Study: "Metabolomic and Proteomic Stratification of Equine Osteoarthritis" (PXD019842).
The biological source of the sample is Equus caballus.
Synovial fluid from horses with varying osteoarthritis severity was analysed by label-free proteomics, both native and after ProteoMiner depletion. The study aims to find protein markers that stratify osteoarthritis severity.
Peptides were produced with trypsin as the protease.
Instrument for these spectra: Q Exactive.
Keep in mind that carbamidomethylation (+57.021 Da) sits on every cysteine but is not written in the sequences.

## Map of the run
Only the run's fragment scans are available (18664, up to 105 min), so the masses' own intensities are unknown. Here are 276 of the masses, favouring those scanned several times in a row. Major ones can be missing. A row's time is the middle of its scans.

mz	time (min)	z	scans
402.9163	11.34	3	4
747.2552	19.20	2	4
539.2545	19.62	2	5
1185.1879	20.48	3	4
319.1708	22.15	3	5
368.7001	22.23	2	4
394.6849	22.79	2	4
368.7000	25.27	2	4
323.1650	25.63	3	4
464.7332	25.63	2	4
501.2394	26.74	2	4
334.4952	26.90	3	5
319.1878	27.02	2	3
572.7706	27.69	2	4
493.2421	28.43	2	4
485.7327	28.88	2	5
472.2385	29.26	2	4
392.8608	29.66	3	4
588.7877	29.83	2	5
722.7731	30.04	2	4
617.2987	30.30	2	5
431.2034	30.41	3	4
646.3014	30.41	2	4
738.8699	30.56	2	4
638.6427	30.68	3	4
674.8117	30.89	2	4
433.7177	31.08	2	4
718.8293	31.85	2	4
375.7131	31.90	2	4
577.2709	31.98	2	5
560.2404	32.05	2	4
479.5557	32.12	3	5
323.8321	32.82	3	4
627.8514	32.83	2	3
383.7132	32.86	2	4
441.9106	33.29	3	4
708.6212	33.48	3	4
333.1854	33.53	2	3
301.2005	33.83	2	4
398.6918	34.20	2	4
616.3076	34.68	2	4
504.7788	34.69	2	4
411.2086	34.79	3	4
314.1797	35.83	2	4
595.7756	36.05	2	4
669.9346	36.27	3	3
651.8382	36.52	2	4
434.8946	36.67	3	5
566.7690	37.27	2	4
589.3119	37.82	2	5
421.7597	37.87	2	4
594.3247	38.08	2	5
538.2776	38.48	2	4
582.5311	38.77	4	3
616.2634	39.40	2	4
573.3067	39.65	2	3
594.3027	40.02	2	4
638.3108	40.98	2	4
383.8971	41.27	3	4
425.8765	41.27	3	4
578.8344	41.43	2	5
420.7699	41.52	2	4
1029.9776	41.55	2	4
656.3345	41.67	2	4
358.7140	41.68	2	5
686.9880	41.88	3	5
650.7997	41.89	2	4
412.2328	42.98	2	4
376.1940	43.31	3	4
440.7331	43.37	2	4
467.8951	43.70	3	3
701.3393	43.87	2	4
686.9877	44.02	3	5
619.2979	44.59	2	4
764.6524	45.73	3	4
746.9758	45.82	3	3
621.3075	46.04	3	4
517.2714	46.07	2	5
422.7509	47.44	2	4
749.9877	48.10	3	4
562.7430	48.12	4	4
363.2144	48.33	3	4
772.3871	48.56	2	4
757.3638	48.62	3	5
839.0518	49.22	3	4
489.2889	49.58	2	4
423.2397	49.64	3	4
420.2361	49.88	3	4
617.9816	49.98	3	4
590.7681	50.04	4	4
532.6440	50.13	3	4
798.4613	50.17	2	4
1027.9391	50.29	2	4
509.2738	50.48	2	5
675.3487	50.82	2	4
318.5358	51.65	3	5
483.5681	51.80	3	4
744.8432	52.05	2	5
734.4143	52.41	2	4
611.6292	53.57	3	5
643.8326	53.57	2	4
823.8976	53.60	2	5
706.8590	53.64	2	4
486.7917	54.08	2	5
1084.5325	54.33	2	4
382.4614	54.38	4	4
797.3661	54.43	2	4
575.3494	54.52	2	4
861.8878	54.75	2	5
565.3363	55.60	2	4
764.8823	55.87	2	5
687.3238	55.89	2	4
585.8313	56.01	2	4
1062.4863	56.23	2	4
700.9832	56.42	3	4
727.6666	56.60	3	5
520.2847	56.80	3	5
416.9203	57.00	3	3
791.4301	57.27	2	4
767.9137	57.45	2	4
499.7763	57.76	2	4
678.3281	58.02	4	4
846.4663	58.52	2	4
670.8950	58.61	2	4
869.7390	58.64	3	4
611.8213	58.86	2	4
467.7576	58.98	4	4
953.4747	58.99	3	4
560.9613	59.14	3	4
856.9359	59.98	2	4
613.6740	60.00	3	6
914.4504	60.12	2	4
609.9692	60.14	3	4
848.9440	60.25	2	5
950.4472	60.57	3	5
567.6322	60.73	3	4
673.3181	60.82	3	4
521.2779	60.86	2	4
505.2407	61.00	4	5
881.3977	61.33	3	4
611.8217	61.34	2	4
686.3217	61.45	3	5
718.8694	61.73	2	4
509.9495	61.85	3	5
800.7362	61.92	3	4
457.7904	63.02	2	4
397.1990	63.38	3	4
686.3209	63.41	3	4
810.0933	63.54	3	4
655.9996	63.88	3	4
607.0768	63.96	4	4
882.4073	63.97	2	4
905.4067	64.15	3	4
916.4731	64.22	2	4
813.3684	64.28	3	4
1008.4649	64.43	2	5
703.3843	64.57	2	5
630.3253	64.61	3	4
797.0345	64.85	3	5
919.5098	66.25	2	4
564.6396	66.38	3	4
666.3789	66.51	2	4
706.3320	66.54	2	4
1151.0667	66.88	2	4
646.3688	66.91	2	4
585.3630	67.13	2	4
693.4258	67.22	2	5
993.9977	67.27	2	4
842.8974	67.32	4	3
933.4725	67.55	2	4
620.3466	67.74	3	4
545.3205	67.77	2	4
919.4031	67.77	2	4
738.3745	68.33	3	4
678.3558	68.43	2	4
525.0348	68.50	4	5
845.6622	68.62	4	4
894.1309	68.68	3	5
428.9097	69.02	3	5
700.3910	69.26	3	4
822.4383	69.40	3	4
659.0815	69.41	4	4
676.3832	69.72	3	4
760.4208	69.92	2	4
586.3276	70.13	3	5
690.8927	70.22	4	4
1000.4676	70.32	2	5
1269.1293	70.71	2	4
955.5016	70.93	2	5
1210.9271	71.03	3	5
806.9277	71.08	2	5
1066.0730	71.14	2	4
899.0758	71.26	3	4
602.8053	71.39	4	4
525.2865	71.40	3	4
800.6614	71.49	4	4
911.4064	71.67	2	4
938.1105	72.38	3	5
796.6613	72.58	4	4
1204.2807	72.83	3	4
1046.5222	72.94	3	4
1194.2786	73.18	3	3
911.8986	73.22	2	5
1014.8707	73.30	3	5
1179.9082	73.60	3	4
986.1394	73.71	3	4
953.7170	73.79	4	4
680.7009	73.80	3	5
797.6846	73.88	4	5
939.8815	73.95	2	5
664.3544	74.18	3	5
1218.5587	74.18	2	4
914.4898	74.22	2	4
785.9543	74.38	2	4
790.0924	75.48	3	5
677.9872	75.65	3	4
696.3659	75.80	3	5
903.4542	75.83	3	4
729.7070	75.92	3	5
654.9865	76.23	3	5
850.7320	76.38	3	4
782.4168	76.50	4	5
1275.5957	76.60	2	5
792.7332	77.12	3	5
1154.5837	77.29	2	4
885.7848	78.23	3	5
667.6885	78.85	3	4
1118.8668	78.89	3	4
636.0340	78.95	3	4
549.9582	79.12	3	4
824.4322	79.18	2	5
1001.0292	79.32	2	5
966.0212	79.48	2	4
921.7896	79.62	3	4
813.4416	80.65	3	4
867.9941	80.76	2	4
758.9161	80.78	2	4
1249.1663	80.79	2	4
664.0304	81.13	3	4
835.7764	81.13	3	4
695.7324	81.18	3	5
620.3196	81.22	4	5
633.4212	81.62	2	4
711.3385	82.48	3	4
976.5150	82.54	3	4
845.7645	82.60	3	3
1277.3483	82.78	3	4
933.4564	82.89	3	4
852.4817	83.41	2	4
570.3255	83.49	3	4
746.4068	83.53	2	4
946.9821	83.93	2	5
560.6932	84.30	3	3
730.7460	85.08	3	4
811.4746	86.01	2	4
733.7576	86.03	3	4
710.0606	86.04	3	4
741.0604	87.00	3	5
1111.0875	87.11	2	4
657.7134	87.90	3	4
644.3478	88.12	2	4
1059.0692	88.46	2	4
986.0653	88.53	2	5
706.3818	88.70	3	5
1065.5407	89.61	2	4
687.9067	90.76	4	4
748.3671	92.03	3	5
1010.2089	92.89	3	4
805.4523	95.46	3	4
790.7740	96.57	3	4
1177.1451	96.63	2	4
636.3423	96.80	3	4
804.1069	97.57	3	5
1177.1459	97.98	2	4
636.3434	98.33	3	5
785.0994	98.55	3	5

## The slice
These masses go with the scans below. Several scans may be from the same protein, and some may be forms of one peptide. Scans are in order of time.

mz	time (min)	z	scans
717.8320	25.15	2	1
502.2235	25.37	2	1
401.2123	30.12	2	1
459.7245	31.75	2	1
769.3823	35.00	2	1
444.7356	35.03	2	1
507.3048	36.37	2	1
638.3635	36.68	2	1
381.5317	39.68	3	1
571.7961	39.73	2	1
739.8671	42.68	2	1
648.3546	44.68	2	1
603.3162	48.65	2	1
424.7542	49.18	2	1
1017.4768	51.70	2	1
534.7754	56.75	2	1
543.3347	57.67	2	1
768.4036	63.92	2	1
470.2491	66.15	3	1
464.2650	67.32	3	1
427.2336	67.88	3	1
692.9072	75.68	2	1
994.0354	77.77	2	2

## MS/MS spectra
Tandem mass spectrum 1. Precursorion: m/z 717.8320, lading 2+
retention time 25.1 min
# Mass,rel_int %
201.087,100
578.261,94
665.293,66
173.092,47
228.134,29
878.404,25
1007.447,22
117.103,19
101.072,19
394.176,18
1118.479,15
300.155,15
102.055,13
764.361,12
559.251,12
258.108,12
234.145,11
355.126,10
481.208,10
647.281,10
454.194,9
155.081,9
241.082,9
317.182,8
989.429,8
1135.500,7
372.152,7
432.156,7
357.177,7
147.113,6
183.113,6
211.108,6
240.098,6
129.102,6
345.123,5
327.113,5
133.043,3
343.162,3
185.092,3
Shortlist:
1. AEVQENVSPSCSK [99%]
Source protein: Apolipoprotein B (APOB, A0A3Q2HRX3)
Marked peaks: 201.09 (b2), 578.26 (y5), 665.29 (y6), 173.09 (a2), 228.13 (int VQ), 878.40 (y8), 1007.45 (y9), 101.07 (Imm-Q), 394.18 (y3), 1118.48 (y10-17), 300.16 (b3), 102.06 (Imm-E), 764.36 (y7), 559.25 (y10-18^2+), 258.11 (int QE), 234.15 (y2), 481.21 (y4), 647.28 (y6-18), 989.43 (y9-18), 1135.50 (y10), 372.15 (int QEN), 432.16 (int SPSC), 357.18 (int EVQ), 147.11 (y1), 240.10 (int QE-18), 129.10 (y1-18), 345.12 (int PSC), 327.11 (int PSC-18), 133.04 (Imm-C(cam)), 343.16 (int ENV), 185.09 (int SP)

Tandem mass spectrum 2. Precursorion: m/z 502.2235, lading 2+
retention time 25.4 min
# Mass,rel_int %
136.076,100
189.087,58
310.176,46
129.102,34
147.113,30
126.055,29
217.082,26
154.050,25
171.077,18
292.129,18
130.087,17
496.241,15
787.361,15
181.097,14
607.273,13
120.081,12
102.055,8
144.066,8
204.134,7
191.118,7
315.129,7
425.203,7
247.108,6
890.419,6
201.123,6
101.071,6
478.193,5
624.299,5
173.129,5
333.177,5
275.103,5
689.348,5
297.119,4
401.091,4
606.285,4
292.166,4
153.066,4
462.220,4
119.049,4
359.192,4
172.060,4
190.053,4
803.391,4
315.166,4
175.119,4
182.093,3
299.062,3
Shortlist:
1. SEYQADYK [99%]
Source protein: Apolipoprotein B (APOB, A0A3Q2HRX3)
Marked peaks: 136.08 (Imm-Y), 189.09 (a2), 310.18 (y2), 129.10 (y1-18), 147.11 (y1), 217.08 (b2), 292.13 (int YQ), 130.09 (y1-17), 496.24 (y4), 787.36 (y6), 607.27 (y5-17), 102.06 (Imm-E), 315.13 (int QAD), 425.20 (y3), 101.07 (Imm-Q), 478.19 (int YQAD), 624.30 (y5), 606.29 (y5-18), 292.17 (y2-18)

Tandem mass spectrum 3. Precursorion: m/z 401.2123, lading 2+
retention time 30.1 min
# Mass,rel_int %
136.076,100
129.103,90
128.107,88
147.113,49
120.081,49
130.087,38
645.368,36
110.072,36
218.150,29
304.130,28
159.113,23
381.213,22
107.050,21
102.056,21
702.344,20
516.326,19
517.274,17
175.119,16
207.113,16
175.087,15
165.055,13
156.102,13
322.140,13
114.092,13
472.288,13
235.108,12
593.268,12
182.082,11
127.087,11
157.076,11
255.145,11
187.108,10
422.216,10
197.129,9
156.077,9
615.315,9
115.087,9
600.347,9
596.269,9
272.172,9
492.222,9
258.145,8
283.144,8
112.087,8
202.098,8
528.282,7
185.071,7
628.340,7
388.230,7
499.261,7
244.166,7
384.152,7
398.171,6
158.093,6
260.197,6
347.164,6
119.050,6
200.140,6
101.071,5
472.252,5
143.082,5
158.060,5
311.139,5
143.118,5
Shortlist:
1. VSSFYAK [99%]
Source protein: Apolipoprotein B (APOB, A0A3Q2HRX3)
Marked peaks: 136.08 (Imm-Y), 129.10 (y1-18), 147.11 (y1), 120.08 (Imm-F), 130.09 (y1-17), 218.15 (y2), 304.13 (int SSF-18), 159.11 (a2), 381.21 (y3), 702.34 (y6), 322.14 (int SSF), 187.11 (b2), 615.32 (y5), 528.28 (y4), 398.17 (int SFY), 200.14 (y2-18)

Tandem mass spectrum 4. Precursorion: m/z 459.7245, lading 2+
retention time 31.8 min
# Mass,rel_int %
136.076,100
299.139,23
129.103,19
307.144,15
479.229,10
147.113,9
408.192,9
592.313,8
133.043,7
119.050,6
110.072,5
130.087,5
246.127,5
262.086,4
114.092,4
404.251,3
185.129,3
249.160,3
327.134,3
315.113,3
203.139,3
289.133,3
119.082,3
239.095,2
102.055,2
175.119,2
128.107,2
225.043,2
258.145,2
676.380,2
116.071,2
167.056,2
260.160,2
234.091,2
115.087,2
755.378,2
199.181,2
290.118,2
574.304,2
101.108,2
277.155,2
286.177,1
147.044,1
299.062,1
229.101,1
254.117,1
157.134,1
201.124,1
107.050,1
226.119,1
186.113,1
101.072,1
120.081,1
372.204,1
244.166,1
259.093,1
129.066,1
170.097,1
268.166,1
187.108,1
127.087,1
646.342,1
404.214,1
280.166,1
Shortlist:
1. YYIATCK [99%]
Source protein: Complement C1r subcomponent (C1R, F6Z5L1)
Marked peaks: 136.08 (Imm-Y), 299.14 (a2), 129.10 (y1-18), 307.14 (y2), 479.23 (y4), 147.11 (y1), 408.19 (y3), 592.31 (y5), 133.04 (Imm-C(cam)), 130.09 (y1-17), 262.09 (int TC), 185.13 (int IA), 249.16 (int YI-28), 327.13 (b2), 289.13 (y2-18), 234.09 (int TC-28), 755.38 (y6), 290.12 (y2-17), 574.30 (y5-18), 101.11 (Imm-K), 277.16 (int YI), 286.18 (int IAT), 157.13 (int IA-28), 268.17 (int IAT-18)

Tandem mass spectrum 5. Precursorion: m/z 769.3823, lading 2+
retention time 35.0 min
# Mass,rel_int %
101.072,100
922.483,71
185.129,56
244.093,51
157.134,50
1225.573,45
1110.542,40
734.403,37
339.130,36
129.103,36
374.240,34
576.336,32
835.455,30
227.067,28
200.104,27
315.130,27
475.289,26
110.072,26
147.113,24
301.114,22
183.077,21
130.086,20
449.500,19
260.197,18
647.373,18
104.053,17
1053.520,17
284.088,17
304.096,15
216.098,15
Shortlist:
1. IAQDGMSTSATTNLK [99%]
Source protein: Apolipoprotein B (APOB, A0A3Q2HRX3)
Marked peaks: 101.07 (Imm-Q), 922.48 (y9), 185.13 (b2), 244.09 (int QD), 157.13 (a2), 1225.57 (y12), 1110.54 (y11), 734.40 (y7), 129.10 (y1-18), 374.24 (y3), 576.34 (y5), 835.46 (y8), 200.10 (int AQ), 315.13 (int AQD), 475.29 (y4), 147.11 (y1), 301.11 (int QDG), 130.09 (y1-17), 260.20 (y2), 647.37 (y6), 104.05 (Imm-M), 1053.52 (y10), 304.10 (int DGM), 216.10 (int TN)

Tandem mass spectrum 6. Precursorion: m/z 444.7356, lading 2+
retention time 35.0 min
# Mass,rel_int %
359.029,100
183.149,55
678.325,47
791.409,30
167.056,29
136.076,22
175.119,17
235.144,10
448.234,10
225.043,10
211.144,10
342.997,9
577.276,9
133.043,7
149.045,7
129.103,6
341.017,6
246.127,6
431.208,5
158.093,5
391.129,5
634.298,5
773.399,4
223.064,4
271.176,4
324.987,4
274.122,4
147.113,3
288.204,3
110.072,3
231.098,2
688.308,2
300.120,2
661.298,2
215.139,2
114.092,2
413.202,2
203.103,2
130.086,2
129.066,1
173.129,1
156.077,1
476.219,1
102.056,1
Shortlist:
1. PLTECIR [99%]
Source protein: Adenosine kinase (A0A9R1SKR4)
Marked peaks: 183.15 (a2), 678.33 (y5), 791.41 (y6), 175.12 (y1), 448.23 (y3), 211.14 (b2), 577.28 (y4), 133.04 (Imm-C(cam)), 246.13 (int CI-28), 431.21 (y3-17), 158.09 (y1-17), 391.13 (int TEC), 773.40 (y6-18), 271.18 (y2-17), 274.12 (int CI), 288.20 (y2), 231.10 (int TE), 661.30 (y5-17), 215.14 (int LT), 203.10 (int TE-28), 102.06 (Imm-E)

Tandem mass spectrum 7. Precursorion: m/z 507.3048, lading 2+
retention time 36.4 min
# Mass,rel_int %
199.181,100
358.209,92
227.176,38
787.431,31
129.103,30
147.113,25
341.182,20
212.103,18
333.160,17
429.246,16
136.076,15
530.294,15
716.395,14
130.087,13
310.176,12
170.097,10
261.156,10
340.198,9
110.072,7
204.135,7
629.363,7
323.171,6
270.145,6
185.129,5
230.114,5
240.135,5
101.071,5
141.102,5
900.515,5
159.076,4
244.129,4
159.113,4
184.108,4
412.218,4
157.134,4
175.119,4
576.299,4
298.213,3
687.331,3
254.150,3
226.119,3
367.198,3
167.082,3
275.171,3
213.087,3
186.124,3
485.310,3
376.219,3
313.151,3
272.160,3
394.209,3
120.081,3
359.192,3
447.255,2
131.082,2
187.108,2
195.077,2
Shortlist:
1. LLASVTAPNK [99%]
Source protein: Serpin family F member 1 (SERPINF1, A0A9L0TIY3)
Marked peaks: 199.18 (a2), 358.21 (y3), 227.18 (b2), 787.43 (y8), 129.10 (y1-18), 147.11 (y1), 341.18 (y3-17), 212.10 (int PN), 429.25 (y4), 530.29 (y5), 716.40 (y7), 130.09 (y1-17), 261.16 (y2), 340.20 (y3-18), 629.36 (y6), 270.15 (int TAP), 185.13 (int LA), 900.52 (y9), 159.08 (int AS), 244.13 (y2-17), 159.11 (int SV-28), 184.11 (int PN-28), 412.22 (y4-17), 157.13 (int LA-28), 298.21 (b3), 254.15 (int LAS-18), 272.16 (int LAS), 359.19 (int ASVT), 131.08 (int AS-28), 187.11 (int SV)

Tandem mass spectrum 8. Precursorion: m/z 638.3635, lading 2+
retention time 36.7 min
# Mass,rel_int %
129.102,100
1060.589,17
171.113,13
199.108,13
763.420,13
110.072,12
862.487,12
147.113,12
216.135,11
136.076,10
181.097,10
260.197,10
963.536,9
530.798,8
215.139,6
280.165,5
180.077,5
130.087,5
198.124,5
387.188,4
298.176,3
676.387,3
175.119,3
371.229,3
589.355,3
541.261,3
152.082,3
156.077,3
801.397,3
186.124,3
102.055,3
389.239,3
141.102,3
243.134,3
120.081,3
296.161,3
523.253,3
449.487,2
Shortlist:
1. SKPTVSSSIELK [99%]
Source protein: Apolipoprotein B (APOB, A0A3Q2HRX3)
Marked peaks: 129.10 (y1-18), 1060.59 (y10), 199.11 (b2-17), 763.42 (y7), 862.49 (y8), 147.11 (y1), 216.14 (b2), 260.20 (y2), 963.54 (y9), 530.80 (y10^2+), 280.17 (int PTV-18), 130.09 (y1-17), 198.12 (b2-18), 298.18 (int PTV), 676.39 (y6), 371.23 (y3-18), 589.36 (y5), 102.06 (Imm-E), 389.24 (y3), 296.16 (b3-17)

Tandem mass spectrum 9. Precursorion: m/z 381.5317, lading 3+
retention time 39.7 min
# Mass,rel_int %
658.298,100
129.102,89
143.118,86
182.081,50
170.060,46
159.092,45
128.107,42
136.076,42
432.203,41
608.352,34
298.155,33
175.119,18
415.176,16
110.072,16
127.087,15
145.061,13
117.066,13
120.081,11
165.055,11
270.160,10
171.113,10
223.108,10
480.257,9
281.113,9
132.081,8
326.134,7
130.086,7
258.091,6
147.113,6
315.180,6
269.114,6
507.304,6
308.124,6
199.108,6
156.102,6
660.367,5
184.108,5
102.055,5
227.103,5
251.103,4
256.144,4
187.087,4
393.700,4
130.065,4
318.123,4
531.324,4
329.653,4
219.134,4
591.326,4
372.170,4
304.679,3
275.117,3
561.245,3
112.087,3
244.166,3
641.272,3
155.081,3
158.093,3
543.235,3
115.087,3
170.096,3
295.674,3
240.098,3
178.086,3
Shortlist:
1. AVWKPEPCR [99%]
Source protein: Collagen type I alpha 1 chain (COL1A1, A0A9L0RB71)
Marked peaks: 658.30 (y5), 143.12 (a2), 159.09 (Imm-W), 432.20 (y3), 175.12 (y1), 415.18 (y3-17), 171.11 (b2), 102.06 (Imm-E), 393.70 (y6^2+), 318.12 (y2-17), 329.65 (y5^2+), 561.25 (y4), 112.09 (Imm-R-17), 641.27 (y5-17), 158.09 (y1-17), 543.24 (y4-18)

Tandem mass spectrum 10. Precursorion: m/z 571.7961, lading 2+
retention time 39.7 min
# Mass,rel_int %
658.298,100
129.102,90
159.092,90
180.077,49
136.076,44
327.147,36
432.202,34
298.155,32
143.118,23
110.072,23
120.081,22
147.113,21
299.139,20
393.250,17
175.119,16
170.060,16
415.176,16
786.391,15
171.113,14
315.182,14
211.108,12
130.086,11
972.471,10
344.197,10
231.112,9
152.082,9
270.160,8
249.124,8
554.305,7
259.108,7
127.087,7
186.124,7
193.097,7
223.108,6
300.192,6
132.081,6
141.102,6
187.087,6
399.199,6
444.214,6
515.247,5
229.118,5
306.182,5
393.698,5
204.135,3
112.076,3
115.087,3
Same neutral mass as scan 9, in a different charge state and at about the same time. Recurring here: that scan's b2, y1, y3, y5 and y6^2+.
Shortlist:
1. AVWKPEPCR [95%]
Source protein: Collagen type I alpha 1 chain (COL1A1, A0A9L0RB71)
Marked peaks: 658.30 (y5), 159.09 (Imm-W), 432.20 (y3), 143.12 (a2), 175.12 (y1), 415.18 (y3-17), 786.39 (y6), 171.11 (b2), 972.47 (y7), 393.70 (y6^2+)

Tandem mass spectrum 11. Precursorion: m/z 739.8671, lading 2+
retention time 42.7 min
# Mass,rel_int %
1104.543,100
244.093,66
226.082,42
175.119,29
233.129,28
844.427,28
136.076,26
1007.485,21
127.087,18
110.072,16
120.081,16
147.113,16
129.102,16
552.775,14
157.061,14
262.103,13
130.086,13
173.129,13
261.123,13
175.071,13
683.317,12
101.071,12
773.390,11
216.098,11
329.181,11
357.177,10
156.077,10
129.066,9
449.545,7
Shortlist:
1. SSSLPYAQNLQDR [99%]
Source protein: Apolipoprotein B (APOB, A0A3Q2HRX3)
Marked peaks: 1104.54 (y9), 244.09 (b3-18), 175.12 (y1), 233.13 (int PY-28), 844.43 (y7), 136.08 (Imm-Y), 1007.49 (y8), 552.78 (y9^2+), 157.06 (b2-18), 262.10 (b3), 261.12 (int PY), 175.07 (b2), 101.07 (Imm-Q), 773.39 (y6), 357.18 (b4-18)

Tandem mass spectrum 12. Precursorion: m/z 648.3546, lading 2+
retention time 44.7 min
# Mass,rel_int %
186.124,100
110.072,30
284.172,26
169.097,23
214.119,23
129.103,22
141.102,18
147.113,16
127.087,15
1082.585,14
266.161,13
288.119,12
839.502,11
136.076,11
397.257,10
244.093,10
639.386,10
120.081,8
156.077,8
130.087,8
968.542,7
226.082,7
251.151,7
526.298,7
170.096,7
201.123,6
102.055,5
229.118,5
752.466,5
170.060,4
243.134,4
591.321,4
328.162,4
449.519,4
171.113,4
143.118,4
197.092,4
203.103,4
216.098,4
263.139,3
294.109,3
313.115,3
Shortlist:
1. NVNESLLELHK [99%]
Source protein: Ferritin heavy chain (FTH1, Q8MIP0)
Marked peaks: 186.12 (a2), 110.07 (Imm-H), 284.17 (y2), 214.12 (b2), 129.10 (y1-18), 147.11 (y1), 1082.59 (y9), 266.16 (y2-18), 839.50 (y7), 397.26 (y3), 244.09 (int NE), 639.39 (y5), 130.09 (y1-17), 968.54 (y8), 226.08 (int NE-18), 251.15 (int LH), 526.30 (y4), 201.12 (int SL), 102.06 (Imm-E), 752.47 (y6), 243.13 (int LE), 328.16 (b3), 197.09 (b2-17), 216.10 (int NE-28)

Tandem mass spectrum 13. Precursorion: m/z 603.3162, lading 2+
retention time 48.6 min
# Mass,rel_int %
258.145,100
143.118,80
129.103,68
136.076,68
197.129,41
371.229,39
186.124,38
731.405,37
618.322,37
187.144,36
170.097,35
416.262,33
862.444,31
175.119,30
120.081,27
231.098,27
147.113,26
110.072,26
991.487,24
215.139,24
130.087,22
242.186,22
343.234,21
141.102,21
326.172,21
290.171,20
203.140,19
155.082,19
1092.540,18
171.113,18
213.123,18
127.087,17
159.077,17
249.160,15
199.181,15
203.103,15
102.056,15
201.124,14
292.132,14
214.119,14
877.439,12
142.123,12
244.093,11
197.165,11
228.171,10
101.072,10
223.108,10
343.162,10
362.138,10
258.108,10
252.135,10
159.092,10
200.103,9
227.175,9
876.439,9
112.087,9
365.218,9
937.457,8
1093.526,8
Shortlist:
1. ITEMLSDLQR [99%]
Source protein: Apolipoprotein B (APOB, A0A3Q2HRX3)
Marked peaks: 197.13 (b2-18), 731.41 (y6), 618.32 (y5), 187.14 (a2), 416.26 (y3), 862.44 (y7), 175.12 (y1), 991.49 (y8), 215.14 (b2), 326.17 (b3-18), 1092.54 (y9), 102.06 (Imm-E), 101.07 (Imm-Q), 362.14 (int TEM), 112.09 (Imm-R-17)

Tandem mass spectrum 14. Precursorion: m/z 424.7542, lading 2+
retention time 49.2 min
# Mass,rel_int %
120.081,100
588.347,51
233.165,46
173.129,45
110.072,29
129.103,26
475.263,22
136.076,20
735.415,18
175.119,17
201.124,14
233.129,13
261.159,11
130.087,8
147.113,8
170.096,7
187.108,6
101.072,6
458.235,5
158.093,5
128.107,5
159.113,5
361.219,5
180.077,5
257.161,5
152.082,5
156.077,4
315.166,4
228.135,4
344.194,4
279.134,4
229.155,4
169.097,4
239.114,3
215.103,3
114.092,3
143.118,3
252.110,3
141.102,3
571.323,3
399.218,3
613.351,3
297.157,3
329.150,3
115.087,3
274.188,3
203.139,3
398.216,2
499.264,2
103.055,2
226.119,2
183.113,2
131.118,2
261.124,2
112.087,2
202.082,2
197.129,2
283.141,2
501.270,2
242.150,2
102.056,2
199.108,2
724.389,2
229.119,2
Shortlist:
1. LFLNSVR [99%]
Source protein: Apolipoprotein B (APOB, A0A3Q2HRX3)
Marked peaks: 120.08 (Imm-F), 588.35 (y5), 233.17 (a2), 475.26 (y4), 735.42 (y6), 175.12 (y1), 261.16 (b2), 187.11 (int SV), 458.24 (y4-17), 158.09 (y1-17), 159.11 (int SV-28), 361.22 (y3), 257.16 (y2-17), 315.17 (int LNS), 228.14 (int LN), 344.19 (y3-17), 169.10 (int SV-18), 571.32 (y5-17), 297.16 (int LNS-18), 274.19 (y2), 112.09 (Imm-R-17), 202.08 (int NS)

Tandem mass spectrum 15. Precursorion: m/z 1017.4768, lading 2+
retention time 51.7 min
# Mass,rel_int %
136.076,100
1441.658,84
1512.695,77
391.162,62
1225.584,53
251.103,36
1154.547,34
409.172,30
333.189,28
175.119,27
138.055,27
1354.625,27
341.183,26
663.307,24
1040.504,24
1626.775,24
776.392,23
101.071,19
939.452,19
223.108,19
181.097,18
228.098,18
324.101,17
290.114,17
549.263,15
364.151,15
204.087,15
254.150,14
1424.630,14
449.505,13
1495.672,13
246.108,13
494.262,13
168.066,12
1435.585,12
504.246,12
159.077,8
Shortlist:
1. YSGTIASEANTYLNSEGTR [99%]
Source protein: Apolipoprotein B (APOB, A0A3Q2HRX3)
Marked peaks: 136.08 (Imm-Y), 1441.66 (y13), 1512.70 (y14), 391.16 (b4-18), 1225.58 (y11), 251.10 (b2), 1154.55 (y10), 409.17 (b4), 333.19 (y3), 175.12 (y1), 1354.63 (y12), 663.31 (y6), 1040.50 (y9), 776.39 (y7), 939.45 (y8), 223.11 (a2), 228.10 (int SGT-18), 290.11 (b3-18), 549.26 (y5), 1424.63 (y13-17), 1495.67 (y14-17), 246.11 (int SGT), 504.25 (b5-18), 159.08 (int GT)

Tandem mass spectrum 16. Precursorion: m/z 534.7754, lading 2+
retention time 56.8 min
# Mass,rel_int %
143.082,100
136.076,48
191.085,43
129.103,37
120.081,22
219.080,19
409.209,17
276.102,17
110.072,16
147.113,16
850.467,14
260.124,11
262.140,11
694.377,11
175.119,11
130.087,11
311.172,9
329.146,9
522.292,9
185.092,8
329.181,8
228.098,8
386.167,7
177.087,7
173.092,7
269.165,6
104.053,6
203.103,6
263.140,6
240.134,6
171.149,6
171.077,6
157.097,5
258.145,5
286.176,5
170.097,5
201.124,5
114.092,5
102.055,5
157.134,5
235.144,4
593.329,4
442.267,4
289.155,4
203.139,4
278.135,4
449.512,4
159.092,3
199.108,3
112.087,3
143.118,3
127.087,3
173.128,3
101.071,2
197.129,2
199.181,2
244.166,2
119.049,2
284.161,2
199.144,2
Shortlist:
1. SMGVTALFDK [99%]
Source protein: Serpin family D member 1 (SERPIND1, F7BM31)
Marked peaks: 191.09 (a2), 129.10 (y1-18), 120.08 (Imm-F), 219.08 (b2), 409.21 (y3), 276.10 (b3), 147.11 (y1), 850.47 (y8), 262.14 (y2), 694.38 (y6), 130.09 (y1-17), 522.29 (y4), 329.18 (int GVTA), 104.05 (Imm-M), 240.13 (int GVT-18), 258.15 (int GVT), 286.18 (int TAL), 593.33 (y5)

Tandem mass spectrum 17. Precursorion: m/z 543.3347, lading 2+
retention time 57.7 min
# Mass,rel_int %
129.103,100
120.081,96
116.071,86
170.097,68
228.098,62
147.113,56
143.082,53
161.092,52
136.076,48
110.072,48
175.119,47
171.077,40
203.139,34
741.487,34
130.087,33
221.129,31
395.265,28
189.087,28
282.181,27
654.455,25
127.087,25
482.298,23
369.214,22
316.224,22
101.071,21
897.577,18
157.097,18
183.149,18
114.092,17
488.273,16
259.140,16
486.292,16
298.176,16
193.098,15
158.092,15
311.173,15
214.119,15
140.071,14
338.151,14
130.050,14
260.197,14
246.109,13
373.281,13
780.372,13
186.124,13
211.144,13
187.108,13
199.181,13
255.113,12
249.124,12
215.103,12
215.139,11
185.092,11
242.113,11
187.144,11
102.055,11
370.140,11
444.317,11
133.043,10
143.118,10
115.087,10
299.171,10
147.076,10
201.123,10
Shortlist:
1. STGVSPLALIK [99%]
Source protein: Apolipoprotein B (APOB, A0A3Q2HRX3)
Marked peaks: 129.10 (y1-18), 228.10 (b3-18), 147.11 (y1), 161.09 (a2), 171.08 (b2-18), 741.49 (y7), 130.09 (y1-17), 395.27 (int PLAL), 189.09 (b2), 282.18 (int PLA), 654.46 (y6), 369.21 (int SPLA), 897.58 (y9), 298.18 (int SPL), 260.20 (y2), 246.11 (b3), 373.28 (y3), 444.32 (y4)

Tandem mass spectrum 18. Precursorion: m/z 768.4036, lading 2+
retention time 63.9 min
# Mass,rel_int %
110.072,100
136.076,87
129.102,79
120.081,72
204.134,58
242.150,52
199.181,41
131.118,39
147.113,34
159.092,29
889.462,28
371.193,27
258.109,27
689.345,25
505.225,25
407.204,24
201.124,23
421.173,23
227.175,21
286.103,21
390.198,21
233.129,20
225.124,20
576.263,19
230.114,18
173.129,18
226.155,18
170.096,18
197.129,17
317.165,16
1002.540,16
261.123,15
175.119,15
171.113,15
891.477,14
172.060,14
Shortlist:
1. IQEYLSILADADGK [99%]
Source protein: Apolipoprotein B (APOB, A0A3Q2HRX3)
Marked peaks: 136.08 (Imm-Y), 129.10 (y1-18), 204.13 (y2), 242.15 (b2), 147.11 (y1), 889.46 (y9), 371.19 (b3), 258.11 (int ADA), 689.35 (y7), 505.23 (y5), 421.17 (int QEY), 390.20 (y4), 225.12 (b2-17), 576.26 (y6), 1002.54 (y10)

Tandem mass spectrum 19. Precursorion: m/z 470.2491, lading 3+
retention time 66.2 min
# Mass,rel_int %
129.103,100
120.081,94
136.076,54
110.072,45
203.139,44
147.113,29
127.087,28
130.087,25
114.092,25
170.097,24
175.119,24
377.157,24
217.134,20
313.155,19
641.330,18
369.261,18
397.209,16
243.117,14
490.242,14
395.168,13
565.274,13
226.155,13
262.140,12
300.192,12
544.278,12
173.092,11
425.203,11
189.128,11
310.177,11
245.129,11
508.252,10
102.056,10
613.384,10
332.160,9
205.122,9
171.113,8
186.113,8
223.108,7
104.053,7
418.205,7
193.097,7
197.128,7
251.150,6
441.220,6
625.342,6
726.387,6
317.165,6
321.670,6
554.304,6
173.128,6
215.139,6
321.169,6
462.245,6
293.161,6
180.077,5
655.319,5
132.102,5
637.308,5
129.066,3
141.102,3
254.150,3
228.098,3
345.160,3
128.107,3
Shortlist:
1. EQHLFLPFSYK [99%]
Source protein: Apolipoprotein B (APOB, A0A3Q2HRX3)
Marked peaks: 129.10 (y1-18), 120.08 (Imm-F), 136.08 (Imm-Y), 110.07 (Imm-H), 147.11 (y1), 130.09 (y1-17), 377.16 (b3-18), 217.13 (int PF-28), 641.33 (y5), 397.21 (y3), 490.24 (b4-18), 395.17 (b3), 544.28 (y4), 310.18 (y2), 245.13 (int PF), 508.25 (b4), 102.06 (a1), 332.16 (int PFS), 251.15 (int HL), 321.17 (y5^2+), 655.32 (b5), 637.31 (b5-18)

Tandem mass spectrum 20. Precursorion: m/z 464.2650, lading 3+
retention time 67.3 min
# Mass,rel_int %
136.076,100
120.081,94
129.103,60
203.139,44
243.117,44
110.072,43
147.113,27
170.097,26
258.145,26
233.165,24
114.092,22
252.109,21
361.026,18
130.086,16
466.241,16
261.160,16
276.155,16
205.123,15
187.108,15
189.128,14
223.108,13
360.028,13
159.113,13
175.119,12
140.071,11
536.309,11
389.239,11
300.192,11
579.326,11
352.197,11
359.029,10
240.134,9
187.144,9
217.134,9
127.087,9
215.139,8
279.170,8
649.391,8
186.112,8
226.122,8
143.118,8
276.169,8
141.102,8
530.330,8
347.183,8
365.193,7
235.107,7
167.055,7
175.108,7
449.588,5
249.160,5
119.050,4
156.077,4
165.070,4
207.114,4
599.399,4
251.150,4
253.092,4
Shortlist:
1. TIHNLYLFIEK [99%]
Source protein: Apolipoprotein B (APOB, A0A3Q2HRX3)
Marked peaks: 136.08 (Imm-Y), 120.08 (Imm-F), 129.10 (y1-18), 110.07 (Imm-H), 147.11 (y1), 258.15 (y2-18), 233.17 (int LF-28), 252.11 (int HN), 130.09 (y1-17), 466.24 (b4), 261.16 (int LF), 276.16 (y2), 536.31 (y4), 389.24 (y3), 579.33 (b5), 352.20 (b3), 187.14 (a2), 215.14 (b2), 649.39 (y5), 365.19 (int IHN), 251.15 (int IH)

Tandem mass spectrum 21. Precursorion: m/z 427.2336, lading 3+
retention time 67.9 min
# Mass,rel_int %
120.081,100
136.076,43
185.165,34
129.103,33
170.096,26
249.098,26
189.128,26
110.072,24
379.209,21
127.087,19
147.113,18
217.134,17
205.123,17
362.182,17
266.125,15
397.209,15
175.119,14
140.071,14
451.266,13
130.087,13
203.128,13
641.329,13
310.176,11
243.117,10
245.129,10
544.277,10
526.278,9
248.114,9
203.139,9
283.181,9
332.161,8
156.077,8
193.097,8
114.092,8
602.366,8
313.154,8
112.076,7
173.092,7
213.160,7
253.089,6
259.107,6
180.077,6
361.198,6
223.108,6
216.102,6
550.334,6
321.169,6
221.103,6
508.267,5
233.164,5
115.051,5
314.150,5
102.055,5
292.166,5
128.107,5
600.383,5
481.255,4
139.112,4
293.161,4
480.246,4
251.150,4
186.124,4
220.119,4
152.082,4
Compared with scan 19, the neutral mass is about 129.05 Da lighter. Recurring here: scan 19's y1, y2, y3, y4, y5 and y5^2+. Moved by the same mass: scan 19's b3 to 266.13 (b2 here), b4 to 379.21 (b3 here), b5 to 526.28 (b4 here).
Shortlist:
1. QHLFLPFSYK [99%]
Source protein: Apolipoprotein B (APOB, A0A3Q2HRX3)
Marked peaks: 120.08 (Imm-F), 136.08 (Imm-Y), 129.10 (y1-18), 249.10 (b2-17), 110.07 (Imm-H), 379.21 (b3), 147.11 (y1), 217.13 (int PF-28), 362.18 (b3-17), 266.13 (b2), 397.21 (y3), 130.09 (y1-17), 641.33 (y5), 310.18 (y2), 245.13 (int PF), 544.28 (y4), 526.28 (b4), 248.11 (b2-18), 332.16 (int PFS), 361.20 (b3-18), 321.17 (y5^2+), 508.27 (b4-18), 314.15 (int PFS-18), 292.17 (y2-18), 251.15 (int HL)

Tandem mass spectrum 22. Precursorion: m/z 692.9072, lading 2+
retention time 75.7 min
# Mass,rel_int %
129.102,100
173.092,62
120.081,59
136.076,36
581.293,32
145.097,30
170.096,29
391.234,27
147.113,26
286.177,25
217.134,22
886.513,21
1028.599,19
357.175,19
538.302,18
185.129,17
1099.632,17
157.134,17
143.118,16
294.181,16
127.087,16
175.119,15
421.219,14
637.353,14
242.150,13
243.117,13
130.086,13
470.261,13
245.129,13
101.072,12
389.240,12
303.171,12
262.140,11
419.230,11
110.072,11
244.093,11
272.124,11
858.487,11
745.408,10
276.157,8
Shortlist:
1. TAIAGIIDQIIEK [99%]
Source protein: Apolipoprotein B (APOB, A0A3Q2HRX3)
Marked peaks: 129.10 (y1-18), 173.09 (b2), 145.10 (a2), 147.11 (y1), 286.18 (b3), 1028.60 (y9), 357.18 (int IDQ), 1099.63 (y10), 242.15 (int IAG), 130.09 (y1-17), 470.26 (int IIDQ), 101.07 (Imm-Q), 389.24 (y3), 858.49 (y7), 745.41 (y6), 276.16 (y2)

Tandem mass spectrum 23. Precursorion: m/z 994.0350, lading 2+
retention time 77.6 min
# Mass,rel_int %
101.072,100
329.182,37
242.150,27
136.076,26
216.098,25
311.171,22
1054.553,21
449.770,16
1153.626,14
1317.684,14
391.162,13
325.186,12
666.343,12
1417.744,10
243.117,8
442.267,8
Shortlist:
1. LSQLQTYVIQFDQYIK [90%]
Source protein: Apolipoprotein B (APOB, A0A3Q2HRX3)
Marked peaks: 101.07 (Imm-Q), 329.18 (b3), 242.15 (int QL), 136.08 (Imm-Y), 216.10 (int SQ), 311.17 (b3-18), 1054.55 (y8), 1153.63 (y9), 391.16 (int QFD), 666.34 (y5), 1417.74 (y11), 442.27 (b4)

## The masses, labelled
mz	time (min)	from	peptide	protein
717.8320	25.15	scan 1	AEVQENVSPSCSK	APOB
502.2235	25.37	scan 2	SEYQADYK	APOB
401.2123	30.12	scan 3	VSSFYAK	APOB
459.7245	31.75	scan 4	YYIATCK	C1R
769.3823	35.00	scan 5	IAQDGMSTSATTNLK	APOB
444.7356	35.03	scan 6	PLTECIR	Adenosine kinase (A0A9R1SKR4)
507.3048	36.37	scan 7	LLASVTAPNK	SERPINF1
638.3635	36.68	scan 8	SKPTVSSSIELK	APOB
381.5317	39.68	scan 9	AVWKPEPCR	COL1A1
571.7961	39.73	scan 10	AVWKPEPCR	COL1A1
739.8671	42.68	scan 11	SSSLPYAQNLQDR	APOB
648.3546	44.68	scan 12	NVNESLLELHK	FTH1
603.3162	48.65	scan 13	ITEMLSDLQR	APOB
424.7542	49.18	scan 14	LFLNSVR	APOB
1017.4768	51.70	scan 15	YSGTIASEANTYLNSEGTR	APOB
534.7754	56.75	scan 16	SMGVTALFDK	SERPIND1
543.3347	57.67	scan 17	STGVSPLALIK	APOB
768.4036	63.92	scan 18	IQEYLSILADADGK	APOB
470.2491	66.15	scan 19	EQHLFLPFSYK	APOB
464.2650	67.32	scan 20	TIHNLYLFIEK	APOB
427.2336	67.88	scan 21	QHLFLPFSYK	APOB
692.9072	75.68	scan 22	TAIAGIIDQIIEK	APOB
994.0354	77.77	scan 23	LSQLQTYVIQFDQYIK	APOB

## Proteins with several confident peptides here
- Scans 1, 2, 3, 5, 8, 11, 13, 14, 15, 17, 18, 19, 20, 21, 22 and 23: 16 peptides of Apolipoprotein B (APOB, A0A3Q2HRX3). These scans cover residues 24-36, 214-224, 258-268, 793-799, 1237-1249, 1487-1493, 1594-1601, 1641-1655, 2165-2180, 2190-2202, 2219-2229, 3442-3453, 3501-3519, 4290-4299 and 4446-4459 of its 4562 residues.